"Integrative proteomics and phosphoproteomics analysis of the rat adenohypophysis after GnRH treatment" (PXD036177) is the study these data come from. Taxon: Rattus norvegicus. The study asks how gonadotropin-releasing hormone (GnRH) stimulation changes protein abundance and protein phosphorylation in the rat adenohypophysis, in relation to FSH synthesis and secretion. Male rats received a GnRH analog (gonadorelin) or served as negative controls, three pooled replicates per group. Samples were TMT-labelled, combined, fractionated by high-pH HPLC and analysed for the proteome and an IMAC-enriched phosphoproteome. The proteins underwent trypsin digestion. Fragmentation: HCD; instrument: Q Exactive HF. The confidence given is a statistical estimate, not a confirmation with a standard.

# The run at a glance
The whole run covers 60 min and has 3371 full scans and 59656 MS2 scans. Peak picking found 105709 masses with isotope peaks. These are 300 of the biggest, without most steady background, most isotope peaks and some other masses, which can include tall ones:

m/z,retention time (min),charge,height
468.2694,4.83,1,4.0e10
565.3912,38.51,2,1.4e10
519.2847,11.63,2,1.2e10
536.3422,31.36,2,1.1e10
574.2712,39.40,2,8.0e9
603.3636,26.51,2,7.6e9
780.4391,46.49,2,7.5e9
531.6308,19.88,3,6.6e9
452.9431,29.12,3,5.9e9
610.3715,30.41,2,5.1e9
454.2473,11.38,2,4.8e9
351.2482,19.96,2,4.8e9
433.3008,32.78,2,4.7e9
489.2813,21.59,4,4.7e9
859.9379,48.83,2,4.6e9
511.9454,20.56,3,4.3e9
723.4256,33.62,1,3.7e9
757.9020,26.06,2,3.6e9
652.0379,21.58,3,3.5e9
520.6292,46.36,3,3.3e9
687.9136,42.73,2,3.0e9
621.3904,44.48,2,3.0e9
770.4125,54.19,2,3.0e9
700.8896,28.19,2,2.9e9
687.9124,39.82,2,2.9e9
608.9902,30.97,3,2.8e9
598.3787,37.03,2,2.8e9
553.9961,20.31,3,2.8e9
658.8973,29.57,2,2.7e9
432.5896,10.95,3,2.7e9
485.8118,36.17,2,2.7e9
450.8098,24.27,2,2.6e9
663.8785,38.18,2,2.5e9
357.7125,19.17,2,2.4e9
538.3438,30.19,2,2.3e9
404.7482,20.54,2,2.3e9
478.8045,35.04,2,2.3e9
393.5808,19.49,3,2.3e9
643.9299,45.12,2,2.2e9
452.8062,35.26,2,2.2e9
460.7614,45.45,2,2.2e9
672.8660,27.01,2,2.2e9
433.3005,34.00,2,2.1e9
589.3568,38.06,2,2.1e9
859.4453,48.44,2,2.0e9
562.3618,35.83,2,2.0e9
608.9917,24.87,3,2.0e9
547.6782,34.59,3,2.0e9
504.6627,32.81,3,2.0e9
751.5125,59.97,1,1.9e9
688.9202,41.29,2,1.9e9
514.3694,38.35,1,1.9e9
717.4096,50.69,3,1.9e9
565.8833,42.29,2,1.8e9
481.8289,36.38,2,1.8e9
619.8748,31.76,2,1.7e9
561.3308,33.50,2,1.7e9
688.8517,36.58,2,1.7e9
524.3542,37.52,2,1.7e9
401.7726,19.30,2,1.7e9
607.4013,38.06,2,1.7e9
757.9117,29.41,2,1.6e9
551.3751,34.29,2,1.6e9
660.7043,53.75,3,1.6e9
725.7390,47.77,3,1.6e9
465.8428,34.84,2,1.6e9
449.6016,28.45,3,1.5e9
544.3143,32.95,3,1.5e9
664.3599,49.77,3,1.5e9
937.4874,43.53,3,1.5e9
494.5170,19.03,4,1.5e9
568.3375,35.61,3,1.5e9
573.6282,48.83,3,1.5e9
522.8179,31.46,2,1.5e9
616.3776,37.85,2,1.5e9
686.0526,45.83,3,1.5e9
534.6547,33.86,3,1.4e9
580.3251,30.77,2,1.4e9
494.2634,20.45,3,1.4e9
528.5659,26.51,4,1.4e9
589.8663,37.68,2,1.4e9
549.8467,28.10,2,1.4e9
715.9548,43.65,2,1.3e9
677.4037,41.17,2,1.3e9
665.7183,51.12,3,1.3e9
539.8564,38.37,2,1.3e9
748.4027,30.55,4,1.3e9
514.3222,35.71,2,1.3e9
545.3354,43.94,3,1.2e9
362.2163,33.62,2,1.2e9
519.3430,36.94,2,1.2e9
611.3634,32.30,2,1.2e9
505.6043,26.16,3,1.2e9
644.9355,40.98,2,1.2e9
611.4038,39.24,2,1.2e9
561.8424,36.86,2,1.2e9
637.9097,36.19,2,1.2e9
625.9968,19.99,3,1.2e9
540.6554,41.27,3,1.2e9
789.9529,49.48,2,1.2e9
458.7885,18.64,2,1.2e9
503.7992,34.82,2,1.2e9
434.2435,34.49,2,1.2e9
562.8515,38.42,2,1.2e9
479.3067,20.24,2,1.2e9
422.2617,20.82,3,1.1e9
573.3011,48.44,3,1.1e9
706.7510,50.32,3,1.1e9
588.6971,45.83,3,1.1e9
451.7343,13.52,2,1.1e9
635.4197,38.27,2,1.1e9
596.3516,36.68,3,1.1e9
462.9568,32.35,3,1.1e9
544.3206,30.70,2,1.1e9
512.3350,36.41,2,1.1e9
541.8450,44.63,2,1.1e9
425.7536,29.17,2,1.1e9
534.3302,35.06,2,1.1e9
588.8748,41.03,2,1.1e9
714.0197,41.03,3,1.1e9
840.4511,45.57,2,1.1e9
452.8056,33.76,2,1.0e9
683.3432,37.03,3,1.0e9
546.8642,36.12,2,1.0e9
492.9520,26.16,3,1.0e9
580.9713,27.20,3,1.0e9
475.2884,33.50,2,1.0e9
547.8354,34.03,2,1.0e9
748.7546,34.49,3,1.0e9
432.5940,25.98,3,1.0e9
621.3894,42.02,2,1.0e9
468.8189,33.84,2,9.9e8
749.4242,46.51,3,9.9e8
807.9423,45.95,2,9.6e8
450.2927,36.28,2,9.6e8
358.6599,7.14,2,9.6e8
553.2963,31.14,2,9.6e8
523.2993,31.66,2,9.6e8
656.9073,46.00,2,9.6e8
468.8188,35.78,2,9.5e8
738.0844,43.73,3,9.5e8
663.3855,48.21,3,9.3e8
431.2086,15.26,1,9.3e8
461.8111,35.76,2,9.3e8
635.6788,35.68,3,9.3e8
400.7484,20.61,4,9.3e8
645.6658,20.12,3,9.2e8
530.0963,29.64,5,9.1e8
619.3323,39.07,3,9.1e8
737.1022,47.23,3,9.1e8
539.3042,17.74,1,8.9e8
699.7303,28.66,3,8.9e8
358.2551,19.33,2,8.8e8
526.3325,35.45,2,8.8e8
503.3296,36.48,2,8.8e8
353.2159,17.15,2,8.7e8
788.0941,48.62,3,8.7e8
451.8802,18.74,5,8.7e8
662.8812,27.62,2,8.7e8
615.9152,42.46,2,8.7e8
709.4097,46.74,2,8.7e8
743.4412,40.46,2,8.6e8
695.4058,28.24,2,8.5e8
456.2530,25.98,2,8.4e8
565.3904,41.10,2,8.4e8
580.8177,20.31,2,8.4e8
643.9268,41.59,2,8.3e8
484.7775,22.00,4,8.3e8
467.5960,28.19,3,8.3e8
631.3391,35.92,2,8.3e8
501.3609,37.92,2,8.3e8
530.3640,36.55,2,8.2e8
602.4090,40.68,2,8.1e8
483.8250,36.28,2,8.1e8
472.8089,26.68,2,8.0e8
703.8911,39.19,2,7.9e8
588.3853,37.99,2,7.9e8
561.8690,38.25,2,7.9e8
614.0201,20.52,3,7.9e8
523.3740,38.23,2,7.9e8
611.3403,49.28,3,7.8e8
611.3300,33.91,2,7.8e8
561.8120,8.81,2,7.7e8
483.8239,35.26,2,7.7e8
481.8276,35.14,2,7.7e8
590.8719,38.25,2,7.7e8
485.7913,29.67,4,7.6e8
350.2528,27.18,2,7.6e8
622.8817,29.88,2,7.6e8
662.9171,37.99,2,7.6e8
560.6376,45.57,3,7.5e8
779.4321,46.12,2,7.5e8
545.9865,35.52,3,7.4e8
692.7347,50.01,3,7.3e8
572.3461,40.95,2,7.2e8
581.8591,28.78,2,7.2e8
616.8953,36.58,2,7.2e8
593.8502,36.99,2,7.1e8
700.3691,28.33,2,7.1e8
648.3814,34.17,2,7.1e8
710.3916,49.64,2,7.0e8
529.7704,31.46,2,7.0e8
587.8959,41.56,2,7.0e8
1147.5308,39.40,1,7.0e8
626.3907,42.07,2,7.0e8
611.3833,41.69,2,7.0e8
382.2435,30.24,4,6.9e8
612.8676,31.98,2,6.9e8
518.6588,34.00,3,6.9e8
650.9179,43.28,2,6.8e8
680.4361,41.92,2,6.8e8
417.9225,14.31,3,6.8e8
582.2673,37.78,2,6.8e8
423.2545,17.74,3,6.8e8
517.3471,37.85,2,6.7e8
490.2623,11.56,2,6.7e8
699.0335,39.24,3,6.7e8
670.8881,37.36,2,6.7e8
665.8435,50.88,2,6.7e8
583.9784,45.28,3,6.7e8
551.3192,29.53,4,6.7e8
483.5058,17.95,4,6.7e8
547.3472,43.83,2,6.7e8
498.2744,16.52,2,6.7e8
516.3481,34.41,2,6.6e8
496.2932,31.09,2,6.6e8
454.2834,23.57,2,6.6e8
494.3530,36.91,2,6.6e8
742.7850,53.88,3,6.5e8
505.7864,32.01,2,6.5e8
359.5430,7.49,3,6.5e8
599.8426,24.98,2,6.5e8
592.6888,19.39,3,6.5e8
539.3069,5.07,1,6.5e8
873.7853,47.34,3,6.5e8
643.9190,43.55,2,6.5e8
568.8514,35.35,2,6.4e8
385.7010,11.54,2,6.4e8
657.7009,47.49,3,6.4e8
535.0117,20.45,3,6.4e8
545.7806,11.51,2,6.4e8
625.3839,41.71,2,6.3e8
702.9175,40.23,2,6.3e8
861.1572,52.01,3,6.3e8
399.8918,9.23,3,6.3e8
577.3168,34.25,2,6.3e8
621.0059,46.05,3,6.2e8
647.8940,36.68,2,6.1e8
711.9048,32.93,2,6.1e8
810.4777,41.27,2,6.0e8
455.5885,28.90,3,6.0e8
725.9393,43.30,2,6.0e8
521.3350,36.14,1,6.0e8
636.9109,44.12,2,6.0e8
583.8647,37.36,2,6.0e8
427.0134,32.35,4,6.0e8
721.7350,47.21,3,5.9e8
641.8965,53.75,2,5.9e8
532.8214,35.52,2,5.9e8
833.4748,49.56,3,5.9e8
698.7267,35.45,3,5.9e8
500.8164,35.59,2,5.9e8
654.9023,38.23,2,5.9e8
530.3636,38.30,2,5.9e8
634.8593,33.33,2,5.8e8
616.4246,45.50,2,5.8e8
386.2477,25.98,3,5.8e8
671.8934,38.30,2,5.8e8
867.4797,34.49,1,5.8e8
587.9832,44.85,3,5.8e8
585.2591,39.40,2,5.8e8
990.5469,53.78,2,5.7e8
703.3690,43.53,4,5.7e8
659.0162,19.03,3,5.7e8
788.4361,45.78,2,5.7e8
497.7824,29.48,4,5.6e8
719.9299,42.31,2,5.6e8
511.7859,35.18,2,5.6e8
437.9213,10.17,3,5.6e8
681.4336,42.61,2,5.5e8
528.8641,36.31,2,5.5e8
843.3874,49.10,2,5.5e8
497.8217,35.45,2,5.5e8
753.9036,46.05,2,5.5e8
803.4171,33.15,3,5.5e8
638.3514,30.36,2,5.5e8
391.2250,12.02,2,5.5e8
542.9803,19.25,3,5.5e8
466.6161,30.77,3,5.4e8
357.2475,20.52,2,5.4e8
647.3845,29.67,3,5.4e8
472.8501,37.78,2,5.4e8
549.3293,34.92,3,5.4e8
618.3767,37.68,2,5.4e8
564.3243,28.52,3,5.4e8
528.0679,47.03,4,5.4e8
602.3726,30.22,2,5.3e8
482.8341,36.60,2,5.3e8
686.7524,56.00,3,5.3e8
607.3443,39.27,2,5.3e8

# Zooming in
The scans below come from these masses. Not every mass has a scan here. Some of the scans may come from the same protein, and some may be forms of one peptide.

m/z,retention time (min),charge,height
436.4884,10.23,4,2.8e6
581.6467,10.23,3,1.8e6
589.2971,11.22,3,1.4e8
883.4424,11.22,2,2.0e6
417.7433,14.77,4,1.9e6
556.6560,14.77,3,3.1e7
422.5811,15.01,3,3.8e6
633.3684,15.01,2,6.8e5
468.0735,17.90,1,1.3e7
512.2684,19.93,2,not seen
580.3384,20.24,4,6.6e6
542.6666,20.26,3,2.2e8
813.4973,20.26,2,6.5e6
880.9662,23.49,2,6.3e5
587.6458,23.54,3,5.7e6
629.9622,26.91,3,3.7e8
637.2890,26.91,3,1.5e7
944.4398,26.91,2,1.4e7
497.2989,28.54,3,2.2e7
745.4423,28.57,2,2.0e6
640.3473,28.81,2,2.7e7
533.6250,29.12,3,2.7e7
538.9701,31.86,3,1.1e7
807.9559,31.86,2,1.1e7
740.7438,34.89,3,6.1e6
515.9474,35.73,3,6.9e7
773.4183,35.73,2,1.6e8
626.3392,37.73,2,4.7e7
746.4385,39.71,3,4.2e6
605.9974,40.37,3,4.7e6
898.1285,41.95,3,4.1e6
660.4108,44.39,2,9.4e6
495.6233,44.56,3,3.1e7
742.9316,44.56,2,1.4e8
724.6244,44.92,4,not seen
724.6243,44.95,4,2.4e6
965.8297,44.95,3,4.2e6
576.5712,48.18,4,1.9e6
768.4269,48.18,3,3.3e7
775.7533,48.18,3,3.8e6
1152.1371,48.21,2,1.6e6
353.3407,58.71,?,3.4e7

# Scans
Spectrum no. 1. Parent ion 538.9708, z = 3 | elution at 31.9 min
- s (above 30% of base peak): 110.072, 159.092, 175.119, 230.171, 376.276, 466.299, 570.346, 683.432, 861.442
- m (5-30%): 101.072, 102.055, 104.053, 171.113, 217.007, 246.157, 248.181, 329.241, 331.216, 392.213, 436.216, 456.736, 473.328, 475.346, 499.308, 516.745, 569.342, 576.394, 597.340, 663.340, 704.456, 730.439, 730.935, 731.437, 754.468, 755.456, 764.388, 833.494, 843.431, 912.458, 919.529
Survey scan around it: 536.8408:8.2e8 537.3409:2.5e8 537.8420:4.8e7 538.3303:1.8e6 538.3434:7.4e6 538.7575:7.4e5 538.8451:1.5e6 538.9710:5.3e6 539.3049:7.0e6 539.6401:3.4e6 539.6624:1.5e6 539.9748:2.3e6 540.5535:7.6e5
Fragment ions:
175.119  y1
230.171  whole tag
331.216  b1
436.216  y4
499.308  b3
570.346  b4
663.340  y6
683.432  b5
754.468  b6
764.388  y7
843.431  y8-H2O
861.442  y8
ID: [+229.1629]-TPAALAPTNLSSSR
ID confidence: near certain
From: Serine/arginine repetitive matrix 2 (Srrm2, A0A8I6A2Y2)

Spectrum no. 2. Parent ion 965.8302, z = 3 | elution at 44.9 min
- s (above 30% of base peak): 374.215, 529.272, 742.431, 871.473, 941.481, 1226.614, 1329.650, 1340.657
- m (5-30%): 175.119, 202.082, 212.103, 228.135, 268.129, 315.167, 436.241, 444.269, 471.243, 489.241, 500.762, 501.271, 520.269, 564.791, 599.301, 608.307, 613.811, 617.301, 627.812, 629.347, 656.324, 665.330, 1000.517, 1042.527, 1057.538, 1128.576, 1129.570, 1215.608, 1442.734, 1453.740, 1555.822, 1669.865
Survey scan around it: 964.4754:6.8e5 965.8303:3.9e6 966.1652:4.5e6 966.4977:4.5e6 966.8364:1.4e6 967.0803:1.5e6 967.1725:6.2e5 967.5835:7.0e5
Fragment ions:
175.119  y1
202.082  int(SGG)
212.103  int(NP)
228.135  int(LN)
315.167  int(SGGL)
374.215  y4
444.269  b2
471.243  y9²⁺
489.241  y5
613.811  y12²⁺
617.301  y6
629.347  b4
742.431  b5
871.473  b6
941.481  y9
1000.517  b7
1042.527  y10
1057.538  b8
1128.576  b9
1129.570  y11
1215.608  b10
1226.614  y12
1329.650  b12
1340.657  y13
1442.734  b13
1453.740  y14
1555.822  b14
1669.865  b15
ID: [+229.1629]-DVGQLEEGASGGLLNPSTPNLQDGAAR
ID confidence: near certain
From: Tankyrase 1 binding protein 1 (Tnks1bp1, D3ZF26)

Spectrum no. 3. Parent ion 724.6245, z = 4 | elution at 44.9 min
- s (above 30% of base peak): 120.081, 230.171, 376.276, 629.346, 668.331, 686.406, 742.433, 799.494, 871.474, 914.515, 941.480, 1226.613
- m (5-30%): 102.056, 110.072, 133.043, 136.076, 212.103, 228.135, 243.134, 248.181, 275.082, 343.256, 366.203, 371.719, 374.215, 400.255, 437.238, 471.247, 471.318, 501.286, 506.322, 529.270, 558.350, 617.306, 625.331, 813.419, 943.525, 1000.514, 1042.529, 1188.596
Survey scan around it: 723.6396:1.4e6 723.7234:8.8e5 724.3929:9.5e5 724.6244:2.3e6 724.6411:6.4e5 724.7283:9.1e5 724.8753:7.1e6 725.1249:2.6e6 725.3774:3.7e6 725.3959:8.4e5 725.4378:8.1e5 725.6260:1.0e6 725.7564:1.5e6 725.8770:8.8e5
Same neutral mass as scan 2, at another charge and at about the same time. Recurring here: scan 2's b6, b7, y4, y6, y9, y9²⁺, y10 and y12.
Fragment ions:
102.056  immonium E
228.135  int(GGL)
230.171  whole tag
374.215  y4
471.247  y9²⁺
501.286  b3
617.306  y6
629.346  b4
742.433  b5
871.474  b6
941.480  y9
1000.514  b7
1042.529  y10
1226.613  y12
ID: [+229.1629]-DVGQLEEGASGGLLNPSTPNLQDGAAR
ID confidence: very likely
From: Tankyrase 1 binding protein 1 (Tnks1bp1, D3ZF26)

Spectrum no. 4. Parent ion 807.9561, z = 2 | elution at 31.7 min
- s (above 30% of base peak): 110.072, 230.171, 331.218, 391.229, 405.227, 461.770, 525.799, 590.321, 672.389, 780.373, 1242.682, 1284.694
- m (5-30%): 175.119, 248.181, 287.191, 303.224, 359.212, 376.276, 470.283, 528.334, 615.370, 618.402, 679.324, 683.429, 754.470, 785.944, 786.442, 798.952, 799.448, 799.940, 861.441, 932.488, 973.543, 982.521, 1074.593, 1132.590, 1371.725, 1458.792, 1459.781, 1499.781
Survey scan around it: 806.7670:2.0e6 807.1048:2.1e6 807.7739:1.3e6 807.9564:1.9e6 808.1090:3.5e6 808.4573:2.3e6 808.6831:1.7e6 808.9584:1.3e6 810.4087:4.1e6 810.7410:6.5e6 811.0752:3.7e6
The same neutral mass as scan 1, at another charge and at about the same time. The peaks in common include scan 1's b1, b5, b6, y1 and y8.
Fragment ions:
175.119  y1
230.171  whole tag
303.224  a1
331.218  b1
683.429  b5
754.470  b6
798.952  prec-H2O²⁺
799.448  prec-NH3²⁺
861.441  y8
932.488  y9
1284.694  y13
ID: [+229.1629]-TPAALAPTNLSSSR
ID confidence: very likely
From: Serine/arginine repetitive matrix 2 (Srrm2, A0A8I6A2Y2)

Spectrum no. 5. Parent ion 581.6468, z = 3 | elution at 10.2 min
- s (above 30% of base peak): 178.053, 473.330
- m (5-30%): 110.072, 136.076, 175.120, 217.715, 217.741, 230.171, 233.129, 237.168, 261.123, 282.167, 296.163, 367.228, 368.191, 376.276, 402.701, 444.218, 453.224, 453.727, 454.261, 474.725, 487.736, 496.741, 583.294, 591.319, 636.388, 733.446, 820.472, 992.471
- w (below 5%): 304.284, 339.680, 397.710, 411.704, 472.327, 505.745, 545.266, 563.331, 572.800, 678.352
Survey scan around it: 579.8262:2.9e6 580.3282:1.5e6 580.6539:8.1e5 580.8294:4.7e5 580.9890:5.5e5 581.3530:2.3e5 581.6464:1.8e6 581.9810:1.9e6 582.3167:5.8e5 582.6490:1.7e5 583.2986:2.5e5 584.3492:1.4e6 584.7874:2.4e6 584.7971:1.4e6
Fragment ions:
110.072  immonium H
136.076  immonium Y
230.171  whole tag
233.129  int(PY-CO)
237.168  y2²⁺
261.123  int(PY)
296.163  b3²⁺
339.680  b4²⁺
367.228  b1
368.191  b5²⁺
376.276  y1
402.701  b6-H2O²⁺
411.704  b6²⁺
453.224  b7-H2O²⁺
453.727  b7-H2O²⁺ M+1
454.261  b2
473.330  y2
496.741  b8-H2O²⁺
505.745  b8²⁺
545.266  b9-H2O²⁺
563.331  a3
591.319  b3
636.388  y3
678.352  b4
733.446  y4
820.472  y5
992.471  b8-H2O
ID: [+229.1629]-HSHSGSTSPYPK[+229.1629]
ID confidence: near certain
From: Serine/arginine repetitive matrix 2 (Srrm2, A0A8I6A2Y2)

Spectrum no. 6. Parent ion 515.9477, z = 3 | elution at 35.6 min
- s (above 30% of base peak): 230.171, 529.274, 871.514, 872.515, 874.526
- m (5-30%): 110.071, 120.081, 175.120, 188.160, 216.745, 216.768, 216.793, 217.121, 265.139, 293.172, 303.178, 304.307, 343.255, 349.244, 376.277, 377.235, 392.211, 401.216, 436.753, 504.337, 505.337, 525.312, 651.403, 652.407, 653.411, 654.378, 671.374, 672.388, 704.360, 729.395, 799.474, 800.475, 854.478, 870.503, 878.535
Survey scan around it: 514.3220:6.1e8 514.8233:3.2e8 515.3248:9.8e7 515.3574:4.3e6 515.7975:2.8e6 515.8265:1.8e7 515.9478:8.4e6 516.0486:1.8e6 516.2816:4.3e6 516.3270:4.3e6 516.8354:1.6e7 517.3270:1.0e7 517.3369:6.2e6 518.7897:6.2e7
Fragment ions:
175.120  y1
230.171  whole tag
265.139  y4²⁺
303.178  y2
343.255  b1
529.274  y4
704.360  b5
729.395  y6
ID: [+229.1629]-LC[+57.0215]SGGISLPEQR
ID confidence: very likely
From: Endosome-lysosome associated apoptosis and autophagy regulator 1 (Elapor1, F1MAB2)

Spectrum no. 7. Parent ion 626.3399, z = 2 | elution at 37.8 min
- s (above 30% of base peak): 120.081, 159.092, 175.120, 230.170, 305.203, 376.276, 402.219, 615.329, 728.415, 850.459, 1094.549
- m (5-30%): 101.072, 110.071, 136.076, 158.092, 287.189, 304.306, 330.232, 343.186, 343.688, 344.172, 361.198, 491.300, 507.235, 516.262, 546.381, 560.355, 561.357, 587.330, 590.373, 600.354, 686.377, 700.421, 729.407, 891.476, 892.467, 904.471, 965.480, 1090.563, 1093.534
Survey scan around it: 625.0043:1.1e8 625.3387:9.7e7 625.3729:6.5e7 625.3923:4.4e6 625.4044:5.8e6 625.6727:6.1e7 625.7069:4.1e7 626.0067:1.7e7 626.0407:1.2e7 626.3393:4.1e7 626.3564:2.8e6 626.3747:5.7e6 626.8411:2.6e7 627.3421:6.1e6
Fragment ions:
136.076  immonium Y
158.092  y1-NH3
159.092  immonium W
175.120  y1
230.170  whole tag
287.189  b1
343.186  y2-H2O
344.172  y2-NH3
361.198  y2
402.219  b2
507.235  y3-NH3
516.262  b3
615.329  b4
700.421  a5
728.415  b5
850.459  y6
891.476  b6
965.480  y7
ID: [+229.1629]-GN[+0.9840]NVLYWR
ID confidence: near certain
From: Endosome-lysosome associated apoptosis and autophagy regulator 1 (Elapor1, F1MAB2)

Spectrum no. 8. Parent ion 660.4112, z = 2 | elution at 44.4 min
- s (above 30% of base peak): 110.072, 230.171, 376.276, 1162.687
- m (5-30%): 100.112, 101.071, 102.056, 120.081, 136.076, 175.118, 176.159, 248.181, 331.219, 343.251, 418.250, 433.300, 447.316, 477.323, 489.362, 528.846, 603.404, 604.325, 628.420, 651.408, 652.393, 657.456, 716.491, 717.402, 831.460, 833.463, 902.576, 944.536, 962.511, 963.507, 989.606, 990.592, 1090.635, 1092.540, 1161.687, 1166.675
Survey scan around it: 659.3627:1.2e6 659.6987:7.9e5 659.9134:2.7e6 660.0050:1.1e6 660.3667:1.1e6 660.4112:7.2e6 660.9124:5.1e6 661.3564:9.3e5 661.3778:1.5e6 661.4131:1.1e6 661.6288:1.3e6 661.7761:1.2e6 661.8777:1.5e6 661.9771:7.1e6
Fragment ions:
230.171  whole tag
331.219  b1
376.276  y1
418.250  b2
489.362  y2
603.404  y3
604.325  b3
651.408  prec-H2O²⁺
716.491  y4
717.402  b4
831.460  b5
902.576  y5
944.536  b6
989.606  y6
ID: [+229.1629]-TSWINLK[+229.1629]
ID confidence: near certain
From: Utrophin (Utrn, G3V7L1)

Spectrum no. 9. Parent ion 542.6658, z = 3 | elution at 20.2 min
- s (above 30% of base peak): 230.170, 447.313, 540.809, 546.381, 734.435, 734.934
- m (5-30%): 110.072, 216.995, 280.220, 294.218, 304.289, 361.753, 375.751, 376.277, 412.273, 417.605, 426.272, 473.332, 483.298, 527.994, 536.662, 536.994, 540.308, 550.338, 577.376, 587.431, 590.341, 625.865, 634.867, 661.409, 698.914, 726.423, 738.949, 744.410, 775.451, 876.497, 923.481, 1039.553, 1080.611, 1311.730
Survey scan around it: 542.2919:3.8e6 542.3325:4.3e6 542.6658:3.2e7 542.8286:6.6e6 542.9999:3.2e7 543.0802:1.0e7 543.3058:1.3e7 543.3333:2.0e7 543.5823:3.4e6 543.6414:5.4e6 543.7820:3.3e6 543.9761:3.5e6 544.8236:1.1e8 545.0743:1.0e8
Fragment ions:
230.170  whole tag
294.218  b1²⁺
375.751  b2²⁺
376.277  y1
426.272  b3²⁺
447.313  y2
483.298  b4²⁺
536.662  prec-H2O³⁺
536.994  prec-NH3³⁺
540.809  b5²⁺
546.381  y3
587.431  b1
590.341  b6²⁺
625.865  b7²⁺
661.409  y4
775.451  y5
876.497  y6
1039.553  y7
1080.611  b5
ID: [+229.1629]-K[+229.1629]YTNDVAK[+229.1629]
ID confidence: near certain
From: Endosome-lysosome associated apoptosis and autophagy regulator 1 (Elapor1, F1MAB2)

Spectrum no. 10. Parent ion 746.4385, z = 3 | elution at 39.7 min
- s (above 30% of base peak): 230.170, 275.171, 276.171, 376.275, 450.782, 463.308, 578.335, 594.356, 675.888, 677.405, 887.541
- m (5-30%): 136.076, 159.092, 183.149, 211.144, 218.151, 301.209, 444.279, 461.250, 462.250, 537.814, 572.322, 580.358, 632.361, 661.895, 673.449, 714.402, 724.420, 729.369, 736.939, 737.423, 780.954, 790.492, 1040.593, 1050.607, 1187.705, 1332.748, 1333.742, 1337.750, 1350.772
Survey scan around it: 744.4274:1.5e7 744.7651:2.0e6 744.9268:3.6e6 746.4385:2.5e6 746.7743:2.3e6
Fragment ions:
136.076  immonium Y
183.149  int(PL-CO)
211.144  int(PL)
230.170  whole tag
376.275  y1
444.279  y6²⁺
450.782  b4²⁺
463.308  y2
537.814  b6²⁺
578.335  y3
594.356  b7²⁺
675.888  b8²⁺
677.405  y4
724.420  b9²⁺
780.954  b10²⁺
790.492  y5
887.541  y6
1050.607  y7
1187.705  b7
1332.748  b8-H2O
1333.742  b8-NH3
1337.750  y10
1350.772  b8
ID: [+229.1629]-TK[+229.1629]PDSSLYPLVDSK[+229.1629]
ID confidence: near certain
From: Serine/arginine repetitive matrix 2 (Srrm2, A0A8I6A2Y2)

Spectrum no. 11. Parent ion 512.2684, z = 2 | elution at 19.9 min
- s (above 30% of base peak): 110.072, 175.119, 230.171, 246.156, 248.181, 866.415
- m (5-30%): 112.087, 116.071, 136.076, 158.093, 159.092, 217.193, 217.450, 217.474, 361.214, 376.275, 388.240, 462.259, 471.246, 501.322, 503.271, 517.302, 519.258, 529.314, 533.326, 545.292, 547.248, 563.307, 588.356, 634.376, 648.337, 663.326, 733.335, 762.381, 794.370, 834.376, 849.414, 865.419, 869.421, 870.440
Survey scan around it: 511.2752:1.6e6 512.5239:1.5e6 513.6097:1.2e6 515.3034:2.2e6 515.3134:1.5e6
Fragment ions:
112.087  immonium R-NH3
158.093  y1-NH3
175.119  y1
230.171  whole tag
361.214  b1
503.271  prec-H2O²⁺
517.302  b3
648.337  b4
663.326  y6
762.381  b5
849.414  b6
ID: [+229.1629]-MVGMNSR
ID confidence: very likely
From: Endosome-lysosome associated apoptosis and autophagy regulator 1 (Elapor1, F1MAB2)

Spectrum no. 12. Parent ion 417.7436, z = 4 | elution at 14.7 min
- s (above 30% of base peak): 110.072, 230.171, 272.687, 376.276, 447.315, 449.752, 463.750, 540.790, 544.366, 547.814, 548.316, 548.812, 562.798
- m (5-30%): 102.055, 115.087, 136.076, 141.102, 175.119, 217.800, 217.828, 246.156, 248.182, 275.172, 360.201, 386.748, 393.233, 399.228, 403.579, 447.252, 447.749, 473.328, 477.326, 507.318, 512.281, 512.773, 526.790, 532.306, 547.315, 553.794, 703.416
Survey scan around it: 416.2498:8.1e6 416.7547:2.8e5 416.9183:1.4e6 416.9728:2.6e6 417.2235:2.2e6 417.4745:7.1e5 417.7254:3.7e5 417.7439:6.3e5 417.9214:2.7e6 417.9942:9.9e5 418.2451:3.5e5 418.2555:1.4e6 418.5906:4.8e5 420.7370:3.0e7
Fragment ions:
102.055  immonium E
230.171  whole tag
272.687  y3²⁺
376.276  y1
399.228  b5²⁺
447.315  y2
463.750  b6²⁺
512.281  b7²⁺
544.366  y3
548.812  y8²⁺
553.794  b8-H2O²⁺
562.798  b8²⁺
ID: [+229.1629]-EGRPQEPTPAK[+229.1629]
ID confidence: near certain
From: Serine/arginine repetitive matrix 2 (Srrm2, A0A8I6A2Y2)

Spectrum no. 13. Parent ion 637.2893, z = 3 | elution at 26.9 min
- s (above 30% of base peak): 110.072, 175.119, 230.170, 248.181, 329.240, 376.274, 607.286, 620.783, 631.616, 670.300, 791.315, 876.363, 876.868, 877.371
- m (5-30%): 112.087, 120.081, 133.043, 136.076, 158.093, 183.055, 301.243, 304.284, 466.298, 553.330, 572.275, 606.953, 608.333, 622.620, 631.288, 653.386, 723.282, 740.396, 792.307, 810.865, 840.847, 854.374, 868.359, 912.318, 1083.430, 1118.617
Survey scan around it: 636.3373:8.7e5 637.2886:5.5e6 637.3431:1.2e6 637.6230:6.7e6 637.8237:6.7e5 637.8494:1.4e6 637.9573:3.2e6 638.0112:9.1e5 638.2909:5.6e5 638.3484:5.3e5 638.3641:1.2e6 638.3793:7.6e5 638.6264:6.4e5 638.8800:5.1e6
Fragment ions:
110.072  immonium H
112.087  immonium R-NH3
120.081  immonium F
133.043  immonium C(cam)
136.076  immonium Y
158.093  y1-NH3
175.119  y1
230.170  whole tag
301.243  a1
329.240  b1
466.298  b2
553.330  b3
620.783  b8²⁺
631.288  prec-H2O³⁺
631.616  prec-NH3³⁺
670.300  y5
791.315  y12²⁺
ID: [+229.1629]-VHSLC[+57.0215]YNDC[+57.0215]TFSR plus a sodium ion in place of a proton (+21.982 Da), site not determined
ID confidence: toss-up
From: Endosome-lysosome associated apoptosis and autophagy regulator 1 (Elapor1, F1MAB2), if the peptide is right

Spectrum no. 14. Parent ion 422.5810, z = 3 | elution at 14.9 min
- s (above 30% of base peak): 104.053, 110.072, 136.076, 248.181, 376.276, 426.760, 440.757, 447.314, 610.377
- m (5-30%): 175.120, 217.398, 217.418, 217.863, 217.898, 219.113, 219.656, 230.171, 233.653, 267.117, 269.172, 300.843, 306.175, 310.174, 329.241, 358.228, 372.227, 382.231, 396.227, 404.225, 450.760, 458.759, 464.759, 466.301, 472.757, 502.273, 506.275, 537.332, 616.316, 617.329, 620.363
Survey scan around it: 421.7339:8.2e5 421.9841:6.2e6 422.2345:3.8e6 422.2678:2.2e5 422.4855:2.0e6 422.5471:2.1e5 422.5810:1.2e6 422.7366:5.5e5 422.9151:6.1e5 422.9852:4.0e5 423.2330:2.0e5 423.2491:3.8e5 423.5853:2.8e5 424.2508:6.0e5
Fragment ions:
110.072  immonium H
175.120  y1
230.171  whole tag
233.653  b2²⁺
269.172  b3²⁺
329.241  b1
466.301  b2
502.273  y4
537.332  b3
616.316  y5
ID: [+229.1629]-VHALNNVNR
ID confidence: near certain
From: Utrophin (Utrn, G3V7L1)

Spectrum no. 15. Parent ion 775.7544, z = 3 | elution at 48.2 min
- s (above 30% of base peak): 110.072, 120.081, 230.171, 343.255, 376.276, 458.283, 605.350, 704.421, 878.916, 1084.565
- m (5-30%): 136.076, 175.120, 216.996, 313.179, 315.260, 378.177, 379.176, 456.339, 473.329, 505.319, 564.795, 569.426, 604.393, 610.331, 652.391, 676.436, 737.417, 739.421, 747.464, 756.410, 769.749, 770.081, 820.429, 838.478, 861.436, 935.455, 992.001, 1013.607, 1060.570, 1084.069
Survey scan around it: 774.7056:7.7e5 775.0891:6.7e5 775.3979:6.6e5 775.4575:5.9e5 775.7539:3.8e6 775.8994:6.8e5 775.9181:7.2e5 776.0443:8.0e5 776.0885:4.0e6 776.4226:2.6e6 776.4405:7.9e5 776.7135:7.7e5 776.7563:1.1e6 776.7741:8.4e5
Fragment ions:
230.171  whole tag
315.260  a1
343.255  b1
376.276  y1
456.339  b2
505.319  y2
569.426  b3
604.393  y3
769.749  prec-H2O³⁺
770.081  prec-NH3³⁺
878.916  y13²⁺
935.455  y14²⁺
992.001  y15²⁺
ID: [+229.1629]-ILLPNSSQDELMEVEK[+229.1629] + a sodium ion in place of a proton (+21.982 Da) (site open)
ID confidence: toss-up
From: Serine/arginine repetitive matrix 2 (Srrm2, A0A8I6A2Y2), if the peptide is right

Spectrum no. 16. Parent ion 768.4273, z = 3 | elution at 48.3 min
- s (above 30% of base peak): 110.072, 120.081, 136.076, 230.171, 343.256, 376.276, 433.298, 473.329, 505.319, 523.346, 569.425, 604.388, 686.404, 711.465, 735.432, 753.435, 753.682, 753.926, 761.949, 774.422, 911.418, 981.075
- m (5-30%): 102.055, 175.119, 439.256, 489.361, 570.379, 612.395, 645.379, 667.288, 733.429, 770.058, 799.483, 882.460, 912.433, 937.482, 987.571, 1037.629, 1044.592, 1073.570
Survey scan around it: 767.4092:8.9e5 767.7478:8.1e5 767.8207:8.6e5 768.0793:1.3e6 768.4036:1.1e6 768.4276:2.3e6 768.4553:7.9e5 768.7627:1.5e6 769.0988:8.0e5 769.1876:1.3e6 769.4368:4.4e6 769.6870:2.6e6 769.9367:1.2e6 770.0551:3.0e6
Fragment ions:
102.055  immonium E
230.171  whole tag
343.256  b1
376.276  y1
505.319  y2
569.425  b3
604.388  y3
733.429  y4
ID: [+229.1629]-ILLPNSSQDELMEVEK[+229.1629]
ID confidence: very likely
From: Serine/arginine repetitive matrix 2 (Srrm2, A0A8I6A2Y2)

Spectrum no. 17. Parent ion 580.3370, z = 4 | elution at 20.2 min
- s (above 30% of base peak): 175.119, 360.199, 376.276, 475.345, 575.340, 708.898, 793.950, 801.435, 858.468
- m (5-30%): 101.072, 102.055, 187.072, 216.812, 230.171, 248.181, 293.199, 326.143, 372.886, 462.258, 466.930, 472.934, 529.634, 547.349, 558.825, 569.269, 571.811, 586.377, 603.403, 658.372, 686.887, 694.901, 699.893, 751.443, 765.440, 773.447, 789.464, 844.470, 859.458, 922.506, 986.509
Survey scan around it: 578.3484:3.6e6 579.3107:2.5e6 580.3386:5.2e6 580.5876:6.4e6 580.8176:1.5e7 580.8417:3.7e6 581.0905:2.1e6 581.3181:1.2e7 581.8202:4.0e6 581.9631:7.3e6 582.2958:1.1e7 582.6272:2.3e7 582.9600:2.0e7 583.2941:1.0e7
Fragment ions:
101.072  immonium Q
102.055  immonium E
187.072  int(GE)
230.171  whole tag
372.886  b5³⁺
376.276  y1
472.934  b8³⁺
475.345  y2
529.634  b10³⁺
558.825  b5²⁺
586.377  y3-NH3
603.403  y3
658.372  b7²⁺
699.893  b8-H2O²⁺
708.898  b8²⁺
765.440  b9²⁺
773.447  prec³⁺
789.464  y5
793.950  b10²⁺
858.468  b11²⁺
922.506  b12²⁺
ID: [+229.1629]-RK[+229.1629]EEDQATLGEQVK[+229.1629]
ID confidence: near certain
From: Serine/Arginine-related protein 53 (Rsrc1, Q5PPJ2)

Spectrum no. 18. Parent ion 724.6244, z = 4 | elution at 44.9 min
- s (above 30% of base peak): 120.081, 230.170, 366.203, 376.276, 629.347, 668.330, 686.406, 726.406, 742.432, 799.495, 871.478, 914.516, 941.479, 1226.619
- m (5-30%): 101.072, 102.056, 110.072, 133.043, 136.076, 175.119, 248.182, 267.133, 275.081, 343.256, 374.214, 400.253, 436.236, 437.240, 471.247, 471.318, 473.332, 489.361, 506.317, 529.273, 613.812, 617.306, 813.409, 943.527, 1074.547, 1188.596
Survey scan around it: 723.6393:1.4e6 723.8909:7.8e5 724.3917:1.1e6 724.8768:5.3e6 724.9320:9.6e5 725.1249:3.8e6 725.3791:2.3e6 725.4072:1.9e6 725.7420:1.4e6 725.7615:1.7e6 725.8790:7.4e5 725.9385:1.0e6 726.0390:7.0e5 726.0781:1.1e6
Same neutral mass as scan 2, in a different charge state and at about the same time. The peaks in common include scan 2's b6, y1, y4, y6, y9, y9²⁺, y12 and y12²⁺.
Fragment ions:
101.072  immonium Q
102.056  immonium E
175.119  y1
230.170  whole tag
374.214  y4
471.247  y9²⁺
613.812  y12²⁺
617.306  y6
629.347  b4
742.432  b5
871.478  b6
941.479  y9
1226.619  y12
ID: [+229.1629]-DVGQLEEGASGGLLNPSTPNLQDGAAR
ID confidence: very likely
From: Tankyrase 1 binding protein 1 (Tnks1bp1, D3ZF26)

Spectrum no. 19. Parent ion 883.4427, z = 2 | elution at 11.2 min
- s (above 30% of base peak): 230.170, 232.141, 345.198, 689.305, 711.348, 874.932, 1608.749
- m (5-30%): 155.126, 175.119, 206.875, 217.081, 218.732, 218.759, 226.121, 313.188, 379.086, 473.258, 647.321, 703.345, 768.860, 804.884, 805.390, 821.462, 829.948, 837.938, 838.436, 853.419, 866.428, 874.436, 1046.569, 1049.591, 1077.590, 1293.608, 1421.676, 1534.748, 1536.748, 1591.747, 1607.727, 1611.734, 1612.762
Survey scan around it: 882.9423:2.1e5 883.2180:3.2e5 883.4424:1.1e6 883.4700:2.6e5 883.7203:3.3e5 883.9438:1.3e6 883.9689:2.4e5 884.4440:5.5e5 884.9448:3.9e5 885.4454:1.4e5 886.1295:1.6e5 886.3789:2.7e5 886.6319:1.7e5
Fragment ions:
175.119  y1
230.170  whole tag
232.141  y2
345.198  b1
473.258  b2
647.321  y9²⁺
689.305  y6
703.345  b8²⁺
711.348  y10²⁺
874.436  prec-H2O²⁺
874.932  prec-NH3²⁺
1046.569  y7
1077.590  b5
1293.608  y9
1421.676  y10
1534.748  b9
1591.747  b10
ID: [+229.1629]-DQSC[+57.0215]K[+229.1629]PC[+57.0215]AEGR
ID confidence: near certain
From: Endosome-lysosome associated apoptosis and autophagy regulator 1 (Elapor1, F1MAB2)

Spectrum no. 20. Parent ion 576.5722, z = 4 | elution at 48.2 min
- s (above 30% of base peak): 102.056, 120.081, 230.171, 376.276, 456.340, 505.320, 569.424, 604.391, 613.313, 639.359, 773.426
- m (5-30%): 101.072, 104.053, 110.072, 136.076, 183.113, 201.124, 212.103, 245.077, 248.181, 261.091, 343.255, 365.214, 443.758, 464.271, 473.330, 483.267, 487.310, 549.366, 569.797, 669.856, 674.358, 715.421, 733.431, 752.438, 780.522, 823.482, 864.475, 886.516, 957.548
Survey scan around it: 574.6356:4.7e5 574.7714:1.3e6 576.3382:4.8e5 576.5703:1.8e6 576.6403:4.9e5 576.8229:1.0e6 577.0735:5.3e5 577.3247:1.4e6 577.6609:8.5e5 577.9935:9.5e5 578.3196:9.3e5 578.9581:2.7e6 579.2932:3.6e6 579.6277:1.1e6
Same neutral mass as scan 16, in a different charge state and at about the same time. Shared peaks include scan 16's b1, b3, y1, y2, y3 and y4.
Fragment ions:
101.072  immonium Q
102.056  immonium E
104.053  immonium M
212.103  int(PN)
230.171  whole tag
245.077  int(DE)
261.091  int(ME)
343.255  b1
376.276  y1
456.340  b2
487.310  y2-H2O
505.320  y2
569.424  b3
604.391  y3
715.421  y4-H2O
733.431  y4
780.522  b5
864.475  y5
ID: [+229.1629]-ILLPNSSQDELMEVEK[+229.1629]
ID confidence: near certain
From: Serine/arginine repetitive matrix 2 (Srrm2, A0A8I6A2Y2)

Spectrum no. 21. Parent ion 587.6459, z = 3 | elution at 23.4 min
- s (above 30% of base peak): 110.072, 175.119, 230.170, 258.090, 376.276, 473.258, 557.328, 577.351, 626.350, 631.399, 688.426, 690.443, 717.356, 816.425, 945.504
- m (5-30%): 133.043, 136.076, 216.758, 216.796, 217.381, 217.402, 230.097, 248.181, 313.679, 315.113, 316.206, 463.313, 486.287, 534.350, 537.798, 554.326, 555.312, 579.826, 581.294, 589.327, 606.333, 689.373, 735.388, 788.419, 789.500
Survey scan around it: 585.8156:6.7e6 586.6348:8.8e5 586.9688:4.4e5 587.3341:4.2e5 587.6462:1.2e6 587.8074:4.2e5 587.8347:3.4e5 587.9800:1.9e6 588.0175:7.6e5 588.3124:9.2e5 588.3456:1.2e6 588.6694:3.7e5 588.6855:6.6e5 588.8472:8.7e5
Fragment ions:
133.043  immonium C(cam)
230.097  int(PC[+57.0215]-CO)
230.170  whole tag
258.090  int(PC[+57.0215])
315.113  int(PC[+57.0215]G)
316.206  y4²⁺
376.276  y1
473.258  y7²⁺
486.287  b3
534.350  y3
557.328  b4
631.399  y4
688.426  y5
717.356  b5
816.425  b6
945.504  y7
ID: [+229.1629]-GAQAC[+57.0215]VPC[+57.0215]GPGTK[+229.1629]
ID confidence: near certain
From: Endosome-lysosome associated apoptosis and autophagy regulator 1 (Elapor1, F1MAB2)

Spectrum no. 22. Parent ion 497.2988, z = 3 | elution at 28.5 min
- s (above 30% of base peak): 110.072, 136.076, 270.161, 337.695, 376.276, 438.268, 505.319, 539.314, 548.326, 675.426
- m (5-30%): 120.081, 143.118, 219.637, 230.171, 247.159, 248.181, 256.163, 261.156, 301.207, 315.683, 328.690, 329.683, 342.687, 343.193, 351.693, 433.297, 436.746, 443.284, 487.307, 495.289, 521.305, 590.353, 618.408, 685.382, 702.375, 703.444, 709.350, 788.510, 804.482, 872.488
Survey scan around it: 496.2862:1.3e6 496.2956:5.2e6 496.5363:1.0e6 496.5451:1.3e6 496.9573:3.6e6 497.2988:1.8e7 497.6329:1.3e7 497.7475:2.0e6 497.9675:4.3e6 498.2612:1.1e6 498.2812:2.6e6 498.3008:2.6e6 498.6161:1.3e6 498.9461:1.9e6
Fragment ions:
110.072  immonium H
136.076  immonium Y
219.637  b2²⁺
230.171  whole tag
261.156  b3-H2O²⁺
270.161  b3²⁺
301.207  b1
342.687  b4-H2O²⁺
351.693  b4²⁺
376.276  y1
436.746  b6²⁺
438.268  b2
487.307  y2-H2O
505.319  y2
521.305  b3-H2O
539.314  b3
618.408  y3
675.426  y4
702.375  b4
788.510  y5
872.488  b6
ID: [+229.1629]-AHTYLGIEK[+229.1629]
ID confidence: near certain
From: Utrophin (Utrn, G3V7L1)

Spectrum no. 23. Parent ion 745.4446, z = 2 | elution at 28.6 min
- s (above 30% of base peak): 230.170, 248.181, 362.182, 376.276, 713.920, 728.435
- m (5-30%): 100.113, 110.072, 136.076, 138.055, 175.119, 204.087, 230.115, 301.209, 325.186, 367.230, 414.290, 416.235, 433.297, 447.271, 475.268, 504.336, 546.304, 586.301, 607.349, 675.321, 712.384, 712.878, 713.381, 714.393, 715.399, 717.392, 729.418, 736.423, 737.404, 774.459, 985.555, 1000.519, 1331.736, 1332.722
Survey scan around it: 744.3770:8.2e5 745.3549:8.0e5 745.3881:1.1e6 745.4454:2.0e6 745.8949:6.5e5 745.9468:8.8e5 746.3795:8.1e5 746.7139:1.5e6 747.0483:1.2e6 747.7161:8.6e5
Fragment ions:
110.072  immonium H
136.076  immonium Y
230.170  whole tag
301.209  b1
376.276  y1
736.423  prec-H2O²⁺
985.555  b7
ID: [+229.1629]-AHTYLGIEK[+229.1629]
ID confidence: very likely
From: Utrophin (Utrn, G3V7L1)

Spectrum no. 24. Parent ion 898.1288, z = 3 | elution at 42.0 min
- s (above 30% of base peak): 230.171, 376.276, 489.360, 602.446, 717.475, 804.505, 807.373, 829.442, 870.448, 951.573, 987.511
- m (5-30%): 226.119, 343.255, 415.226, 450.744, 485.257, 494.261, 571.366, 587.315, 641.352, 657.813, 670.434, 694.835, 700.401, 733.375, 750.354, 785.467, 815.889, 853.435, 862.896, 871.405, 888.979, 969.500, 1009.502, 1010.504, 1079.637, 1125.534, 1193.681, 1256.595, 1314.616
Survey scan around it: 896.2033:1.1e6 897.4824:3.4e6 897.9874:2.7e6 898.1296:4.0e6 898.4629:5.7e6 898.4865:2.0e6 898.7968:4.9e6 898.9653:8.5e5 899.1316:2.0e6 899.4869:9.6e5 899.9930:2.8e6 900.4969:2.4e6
Fragment ions:
230.171  whole tag
376.276  y1
415.226  b5²⁺
450.744  b6²⁺
485.257  b7-H2O²⁺
489.360  y2
494.261  b7²⁺
587.315  b3
602.446  y3
657.813  b10²⁺
700.401  b4
717.475  y4
750.354  b12²⁺
804.505  y5
807.373  b13²⁺
829.442  b5
853.435  y13²⁺
862.896  b14-NH3²⁺
871.405  b14²⁺
951.573  y6
969.500  b7-H2O
987.511  b7
1079.637  y7
1193.681  y8
1314.616  b10
ID: [+229.1629]-YGHLEASPDDGQNQFSDIIK[+229.1629]
ID confidence: near certain
From: Utrophin (Utrn, G3V7L1)

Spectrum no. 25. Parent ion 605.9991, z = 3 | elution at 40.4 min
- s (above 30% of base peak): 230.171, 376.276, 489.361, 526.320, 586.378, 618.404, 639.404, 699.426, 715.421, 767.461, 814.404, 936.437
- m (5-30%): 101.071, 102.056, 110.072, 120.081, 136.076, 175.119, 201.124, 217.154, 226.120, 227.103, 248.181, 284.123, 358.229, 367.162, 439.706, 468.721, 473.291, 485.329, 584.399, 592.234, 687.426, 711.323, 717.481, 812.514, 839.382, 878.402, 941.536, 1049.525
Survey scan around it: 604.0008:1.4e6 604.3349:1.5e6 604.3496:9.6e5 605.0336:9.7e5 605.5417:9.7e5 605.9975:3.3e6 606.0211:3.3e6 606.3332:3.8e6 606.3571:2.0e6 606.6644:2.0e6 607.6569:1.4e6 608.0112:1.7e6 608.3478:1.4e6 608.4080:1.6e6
Fragment ions:
101.071  immonium Q
120.081  immonium F
175.119  y1
230.171  whole tag
358.229  b2
468.721  y7²⁺
526.320  b4
639.404  b5
711.323  y5
767.461  b6
839.382  y6
936.437  y7
1049.525  y8
ID: [+229.1629]-GAPALQLPQQC[+57.0215]TFR
ID confidence: near certain
From: Forkhead box protein K1 (Foxk1, D3ZU55)
Probable second peptide in the scan: [+229.1629]-GSVLEPEGTVEIK[+229.1629], 3+, precursor 606.02. Ions: y1 376.276, b3 473.291, y2 489.361, b4 586.378, y3 618.404, b5 715.421

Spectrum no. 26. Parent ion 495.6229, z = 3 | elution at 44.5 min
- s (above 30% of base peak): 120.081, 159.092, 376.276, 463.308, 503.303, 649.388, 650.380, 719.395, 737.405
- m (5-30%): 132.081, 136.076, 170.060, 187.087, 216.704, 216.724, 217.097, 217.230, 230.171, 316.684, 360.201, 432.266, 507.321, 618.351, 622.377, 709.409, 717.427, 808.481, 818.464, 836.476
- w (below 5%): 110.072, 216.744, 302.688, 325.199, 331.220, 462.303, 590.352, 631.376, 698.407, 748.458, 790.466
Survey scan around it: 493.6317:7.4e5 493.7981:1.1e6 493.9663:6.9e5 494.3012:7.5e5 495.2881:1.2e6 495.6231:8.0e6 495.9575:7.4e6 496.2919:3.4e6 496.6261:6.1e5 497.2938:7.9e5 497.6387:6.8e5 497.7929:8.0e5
Fragment ions:
120.081  immonium F
159.092  immonium W
230.171  whole tag
316.684  y3-NH3²⁺
325.199  y3²⁺
331.220  b1
376.276  y1
432.266  b2
463.308  y2
503.303  b3
631.376  y3-H2O
649.388  y3
709.409  a5
719.395  b5-H2O
737.405  b5
748.458  y4
808.481  a6
818.464  b6-H2O
836.476  b6
ID: [+229.1629]-TTAFSVWSK[+229.1629]
ID confidence: near certain
From: Endosome-lysosome associated apoptosis and autophagy regulator 1 (Elapor1, F1MAB2)

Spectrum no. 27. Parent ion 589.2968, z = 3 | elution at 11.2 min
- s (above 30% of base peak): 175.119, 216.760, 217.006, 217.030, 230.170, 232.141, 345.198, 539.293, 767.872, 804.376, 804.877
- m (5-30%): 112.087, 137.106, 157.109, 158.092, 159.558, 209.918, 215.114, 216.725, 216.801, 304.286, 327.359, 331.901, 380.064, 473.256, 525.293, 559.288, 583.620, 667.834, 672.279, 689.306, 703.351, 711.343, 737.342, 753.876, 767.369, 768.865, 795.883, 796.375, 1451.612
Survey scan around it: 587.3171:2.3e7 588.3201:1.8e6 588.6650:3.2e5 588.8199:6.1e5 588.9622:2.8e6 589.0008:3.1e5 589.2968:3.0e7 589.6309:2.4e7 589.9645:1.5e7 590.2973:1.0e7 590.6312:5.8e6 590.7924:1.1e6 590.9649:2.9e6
The same neutral mass as scan 19, at another charge and at about the same time. The peaks in common include that scan's b1, b2, b8²⁺, y1, y2, y6 and y10²⁺.
Fragment ions:
112.087  immonium R-NH3
157.109  y1-H2O
158.092  y1-NH3
175.119  y1
215.114  y2-NH3
230.170  whole tag
232.141  y2
345.198  b1
473.256  b2
539.293  b5²⁺
583.620  prec-NH3³⁺
667.834  b7²⁺
672.279  y6-NH3
689.306  y6
703.351  b8²⁺
711.343  y10²⁺
767.872  b9²⁺
ID: [+229.1629]-DQSC[+57.0215]K[+229.1629]PC[+57.0215]AEGR
ID confidence: near certain
From: Endosome-lysosome associated apoptosis and autophagy regulator 1 (Elapor1, F1MAB2)

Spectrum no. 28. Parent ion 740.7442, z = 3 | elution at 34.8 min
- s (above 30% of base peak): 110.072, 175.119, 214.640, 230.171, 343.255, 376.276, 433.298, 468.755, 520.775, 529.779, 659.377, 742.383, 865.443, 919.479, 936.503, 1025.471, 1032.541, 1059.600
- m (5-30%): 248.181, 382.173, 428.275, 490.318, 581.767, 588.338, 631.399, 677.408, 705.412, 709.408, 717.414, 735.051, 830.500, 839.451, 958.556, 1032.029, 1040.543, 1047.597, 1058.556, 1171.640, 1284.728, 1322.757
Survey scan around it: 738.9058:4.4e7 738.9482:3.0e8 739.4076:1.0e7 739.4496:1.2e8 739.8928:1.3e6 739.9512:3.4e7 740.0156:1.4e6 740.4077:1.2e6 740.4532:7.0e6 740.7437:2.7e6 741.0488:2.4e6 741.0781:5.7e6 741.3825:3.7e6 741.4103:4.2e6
Fragment ions:
175.119  y1
214.640  y3²⁺
230.171  whole tag
428.275  y3
468.755  y8²⁺
588.338  b3
659.377  b4
839.451  y7
919.479  y8-NH3
936.503  y8
1040.543  b8-H2O
1058.556  b8
1171.640  b9
1284.728  b10
ID: [+229.1629]-MVQAPSQSLLPPAQDRPR
ID confidence: near certain
From: Serine/arginine repetitive matrix 2 (Srrm2, A0A8I6A2Y2)
Probable second peptide in the scan: [+229.1629]-LWTSLQTHC[+57.0215]C[+57.0215]SQNK[+229.1629], 3+, precursor 741.05. Ions: y1 376.276, y2 490.318, y4 705.412, b4 717.414, b5 830.500, y5 865.443, b6 958.556, y6 1025.471, b7 1059.600

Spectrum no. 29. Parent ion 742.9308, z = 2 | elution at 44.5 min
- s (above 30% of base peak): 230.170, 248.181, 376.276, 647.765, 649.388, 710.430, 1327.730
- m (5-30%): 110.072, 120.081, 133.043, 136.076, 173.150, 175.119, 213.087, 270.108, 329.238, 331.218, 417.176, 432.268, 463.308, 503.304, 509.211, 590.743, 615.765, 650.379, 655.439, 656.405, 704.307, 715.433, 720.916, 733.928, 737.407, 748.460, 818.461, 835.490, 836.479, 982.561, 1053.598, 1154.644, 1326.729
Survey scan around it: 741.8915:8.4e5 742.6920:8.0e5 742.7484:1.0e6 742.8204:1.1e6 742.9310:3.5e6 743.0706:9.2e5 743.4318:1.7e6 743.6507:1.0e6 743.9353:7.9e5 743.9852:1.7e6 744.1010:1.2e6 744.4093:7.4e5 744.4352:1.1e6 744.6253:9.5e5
Same neutral mass as scan 26, in a different charge state and at about the same time. Recurring here: that scan's b2, b3, b5, b6, y1, y2, y3 and y4.
Fragment ions:
120.081  immonium F
230.170  whole tag
331.218  b1
376.276  y1
432.268  b2
463.308  y2
503.304  b3
649.388  y3
650.379  b4
733.928  prec-H2O²⁺
737.407  b5
748.460  y4
818.461  b6-H2O
835.490  y5
836.479  b6
982.561  y6
1053.598  y7
1154.644  y8
ID: [+229.1629]-TTAFSVWSK[+229.1629]
ID confidence: near certain
From: Endosome-lysosome associated apoptosis and autophagy regulator 1 (Elapor1, F1MAB2)

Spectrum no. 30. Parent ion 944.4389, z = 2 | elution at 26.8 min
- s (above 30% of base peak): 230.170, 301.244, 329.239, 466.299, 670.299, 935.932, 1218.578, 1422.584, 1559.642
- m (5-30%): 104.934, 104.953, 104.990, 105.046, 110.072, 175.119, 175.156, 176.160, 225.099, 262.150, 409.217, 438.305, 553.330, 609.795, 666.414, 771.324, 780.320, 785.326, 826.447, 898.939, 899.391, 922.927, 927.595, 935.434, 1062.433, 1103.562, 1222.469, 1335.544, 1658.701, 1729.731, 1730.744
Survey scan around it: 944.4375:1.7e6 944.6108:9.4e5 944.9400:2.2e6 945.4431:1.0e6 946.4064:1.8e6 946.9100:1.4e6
Fragment ions:
110.072  immonium H
175.119  y1
225.099  int(HS)
230.170  whole tag
262.150  y2
301.244  a1
329.239  b1
409.217  y3
438.305  a2
466.299  b2
553.330  b3
609.795  b8²⁺
666.414  b4
670.299  y5
771.324  y12-H2O²⁺
780.320  y12²⁺
785.326  y6
826.447  b5
935.434  prec-H2O²⁺
935.932  prec-NH3²⁺
1062.433  y8
1103.562  b7
1218.578  b8
1222.469  y9
1335.544  y10
1422.584  y11
1559.642  y12
ID: [+229.1629]-VHSLC[+57.0215]YNDC[+57.0215]TFSR
ID confidence: near certain
From: Endosome-lysosome associated apoptosis and autophagy regulator 1 (Elapor1, F1MAB2)

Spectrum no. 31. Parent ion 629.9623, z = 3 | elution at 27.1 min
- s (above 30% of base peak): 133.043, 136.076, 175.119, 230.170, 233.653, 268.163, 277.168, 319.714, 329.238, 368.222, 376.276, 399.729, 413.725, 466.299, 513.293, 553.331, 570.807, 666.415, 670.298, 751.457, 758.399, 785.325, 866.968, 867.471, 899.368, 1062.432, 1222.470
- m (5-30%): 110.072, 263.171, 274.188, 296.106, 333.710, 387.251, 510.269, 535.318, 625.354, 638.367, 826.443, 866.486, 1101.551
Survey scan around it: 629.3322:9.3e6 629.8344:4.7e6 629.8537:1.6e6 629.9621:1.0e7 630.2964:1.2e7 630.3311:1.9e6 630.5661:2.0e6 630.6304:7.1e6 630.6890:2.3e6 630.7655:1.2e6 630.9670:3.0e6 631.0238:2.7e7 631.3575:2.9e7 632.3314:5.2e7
The same neutral mass as scan 30, in a different charge state and at about the same time. The peaks in common include scan 30's b3, b4, b5, y1, y5, y6, y8 and y9.
Fragment ions:
110.072  immonium H
133.043  immonium C(cam)
136.076  immonium Y
175.119  y1
230.170  whole tag
233.653  b2²⁺
268.163  b3-H2O²⁺
277.168  b3²⁺
329.238  b1
333.710  b4²⁺
413.725  b5²⁺
466.299  b2
510.269  y4
535.318  b3-H2O
553.331  b3
666.415  b4
670.298  y5
785.325  y6
826.443  b5
899.368  y7
1062.432  y8
1222.470  y9
ID: [+229.1629]-VHSLC[+57.0215]YNDC[+57.0215]TFSR
ID confidence: near certain
From: Endosome-lysosome associated apoptosis and autophagy regulator 1 (Elapor1, F1MAB2)

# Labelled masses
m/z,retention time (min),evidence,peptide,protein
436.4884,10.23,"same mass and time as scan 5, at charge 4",[+229.1629]-HSHSGSTSPYPK[+229.1629],Srrm2
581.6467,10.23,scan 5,[+229.1629]-HSHSGSTSPYPK[+229.1629],Srrm2
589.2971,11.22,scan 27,[+229.1629]-DQSC[+57.0215]K[+229.1629]PC[+57.0215]AEGR,Elapor1
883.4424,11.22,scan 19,[+229.1629]-DQSC[+57.0215]K[+229.1629]PC[+57.0215]AEGR,Elapor1
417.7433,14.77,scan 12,[+229.1629]-EGRPQEPTPAK[+229.1629],Srrm2
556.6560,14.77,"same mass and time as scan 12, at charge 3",[+229.1629]-EGRPQEPTPAK[+229.1629],Srrm2
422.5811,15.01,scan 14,[+229.1629]-VHALNNVNR,Utrn
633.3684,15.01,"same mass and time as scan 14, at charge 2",[+229.1629]-VHALNNVNR,Utrn
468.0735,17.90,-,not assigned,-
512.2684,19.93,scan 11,[+229.1629]-MVGMNSR,Elapor1
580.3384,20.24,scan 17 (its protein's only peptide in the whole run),[+229.1629]-RK[+229.1629]EEDQATLGEQVK[+229.1629],Rsrc1 (rests on one peptide)
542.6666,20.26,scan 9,[+229.1629]-K[+229.1629]YTNDVAK[+229.1629],Elapor1
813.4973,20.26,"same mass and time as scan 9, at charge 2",[+229.1629]-K[+229.1629]YTNDVAK[+229.1629],Elapor1
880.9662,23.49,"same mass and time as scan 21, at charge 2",[+229.1629]-GAQAC[+57.0215]VPC[+57.0215]GPGTK[+229.1629],Elapor1
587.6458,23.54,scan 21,[+229.1629]-GAQAC[+57.0215]VPC[+57.0215]GPGTK[+229.1629],Elapor1
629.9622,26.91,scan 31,[+229.1629]-VHSLC[+57.0215]YNDC[+57.0215]TFSR,Elapor1
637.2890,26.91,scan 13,[+229.1629]-VHSLC[+57.0215]YNDC[+57.0215]TFSR with a sodium ion in place of a proton (+21.982 Da); the site is not settled (only a guess),"Elapor1, if the peptide is right"
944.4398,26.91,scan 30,[+229.1629]-VHSLC[+57.0215]YNDC[+57.0215]TFSR,Elapor1
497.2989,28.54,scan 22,[+229.1629]-AHTYLGIEK[+229.1629],Utrn
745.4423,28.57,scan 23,[+229.1629]-AHTYLGIEK[+229.1629],Utrn
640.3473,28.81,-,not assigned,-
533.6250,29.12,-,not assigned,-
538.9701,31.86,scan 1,[+229.1629]-TPAALAPTNLSSSR,Srrm2
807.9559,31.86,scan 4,[+229.1629]-TPAALAPTNLSSSR,Srrm2
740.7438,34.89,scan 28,[+229.1629]-MVQAPSQSLLPPAQDRPR,Srrm2
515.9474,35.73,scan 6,[+229.1629]-LC[+57.0215]SGGISLPEQR,Elapor1
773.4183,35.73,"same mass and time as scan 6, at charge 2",[+229.1629]-LC[+57.0215]SGGISLPEQR,Elapor1
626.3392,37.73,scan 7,[+229.1629]-GN[+0.9840]NVLYWR,Elapor1
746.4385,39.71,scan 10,[+229.1629]-TK[+229.1629]PDSSLYPLVDSK[+229.1629],Srrm2
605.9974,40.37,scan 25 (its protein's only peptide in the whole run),[+229.1629]-GAPALQLPQQC[+57.0215]TFR,Foxk1 (rests on one peptide)
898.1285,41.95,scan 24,[+229.1629]-YGHLEASPDDGQNQFSDIIK[+229.1629],Utrn
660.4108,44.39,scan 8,[+229.1629]-TSWINLK[+229.1629],Utrn
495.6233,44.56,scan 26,[+229.1629]-TTAFSVWSK[+229.1629],Elapor1
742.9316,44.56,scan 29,[+229.1629]-TTAFSVWSK[+229.1629],Elapor1
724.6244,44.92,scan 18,[+229.1629]-DVGQLEEGASGGLLNPSTPNLQDGAAR,Tnks1bp1
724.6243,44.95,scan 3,[+229.1629]-DVGQLEEGASGGLLNPSTPNLQDGAAR,Tnks1bp1
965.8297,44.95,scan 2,[+229.1629]-DVGQLEEGASGGLLNPSTPNLQDGAAR,Tnks1bp1
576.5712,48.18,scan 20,[+229.1629]-ILLPNSSQDELMEVEK[+229.1629],Srrm2
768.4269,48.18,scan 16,[+229.1629]-ILLPNSSQDELMEVEK[+229.1629],Srrm2
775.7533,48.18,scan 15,[+229.1629]-ILLPNSSQDELMEVEK[+229.1629] with a sodium ion in place of a proton (+21.982 Da); the site is not settled (only a guess),"Srrm2, if the peptide is right"
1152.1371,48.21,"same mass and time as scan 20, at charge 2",[+229.1629]-ILLPNSSQDELMEVEK[+229.1629],Srrm2
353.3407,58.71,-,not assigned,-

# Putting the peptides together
- Scans 1, 4, 5, 10, 12, 16, 20 and 28: 6 peptides of Serine/arginine repetitive matrix 2 (Srrm2, A0A8I6A2Y2). These scans cover residues 959-970, 1105-1118, 1190-1205, 2313-2326, 2389-2406 and 2549-2559 of its 2707 residues. Scan 15 may belong here too.
- Scans 6, 7, 9, 11, 19, 21, 26, 27, 29, 30 and 31: 8 peptides of Endosome-lysosome associated apoptosis and autophagy regulator 1 (Elapor1, F1MAB2). These scans cover residues 105-115, 238-254, 514-520, 564-571, 634-646, 650-662 and 887-898 of its 1004 residues. Scan 13 may belong here too.
- Scans 8, 14, 22, 23 and 24: 4 peptides of Utrophin (Utrn, G3V7L1). These scans cover residues 4-23, 87-95, 218-226 and 2409-2415 of its 3419 residues.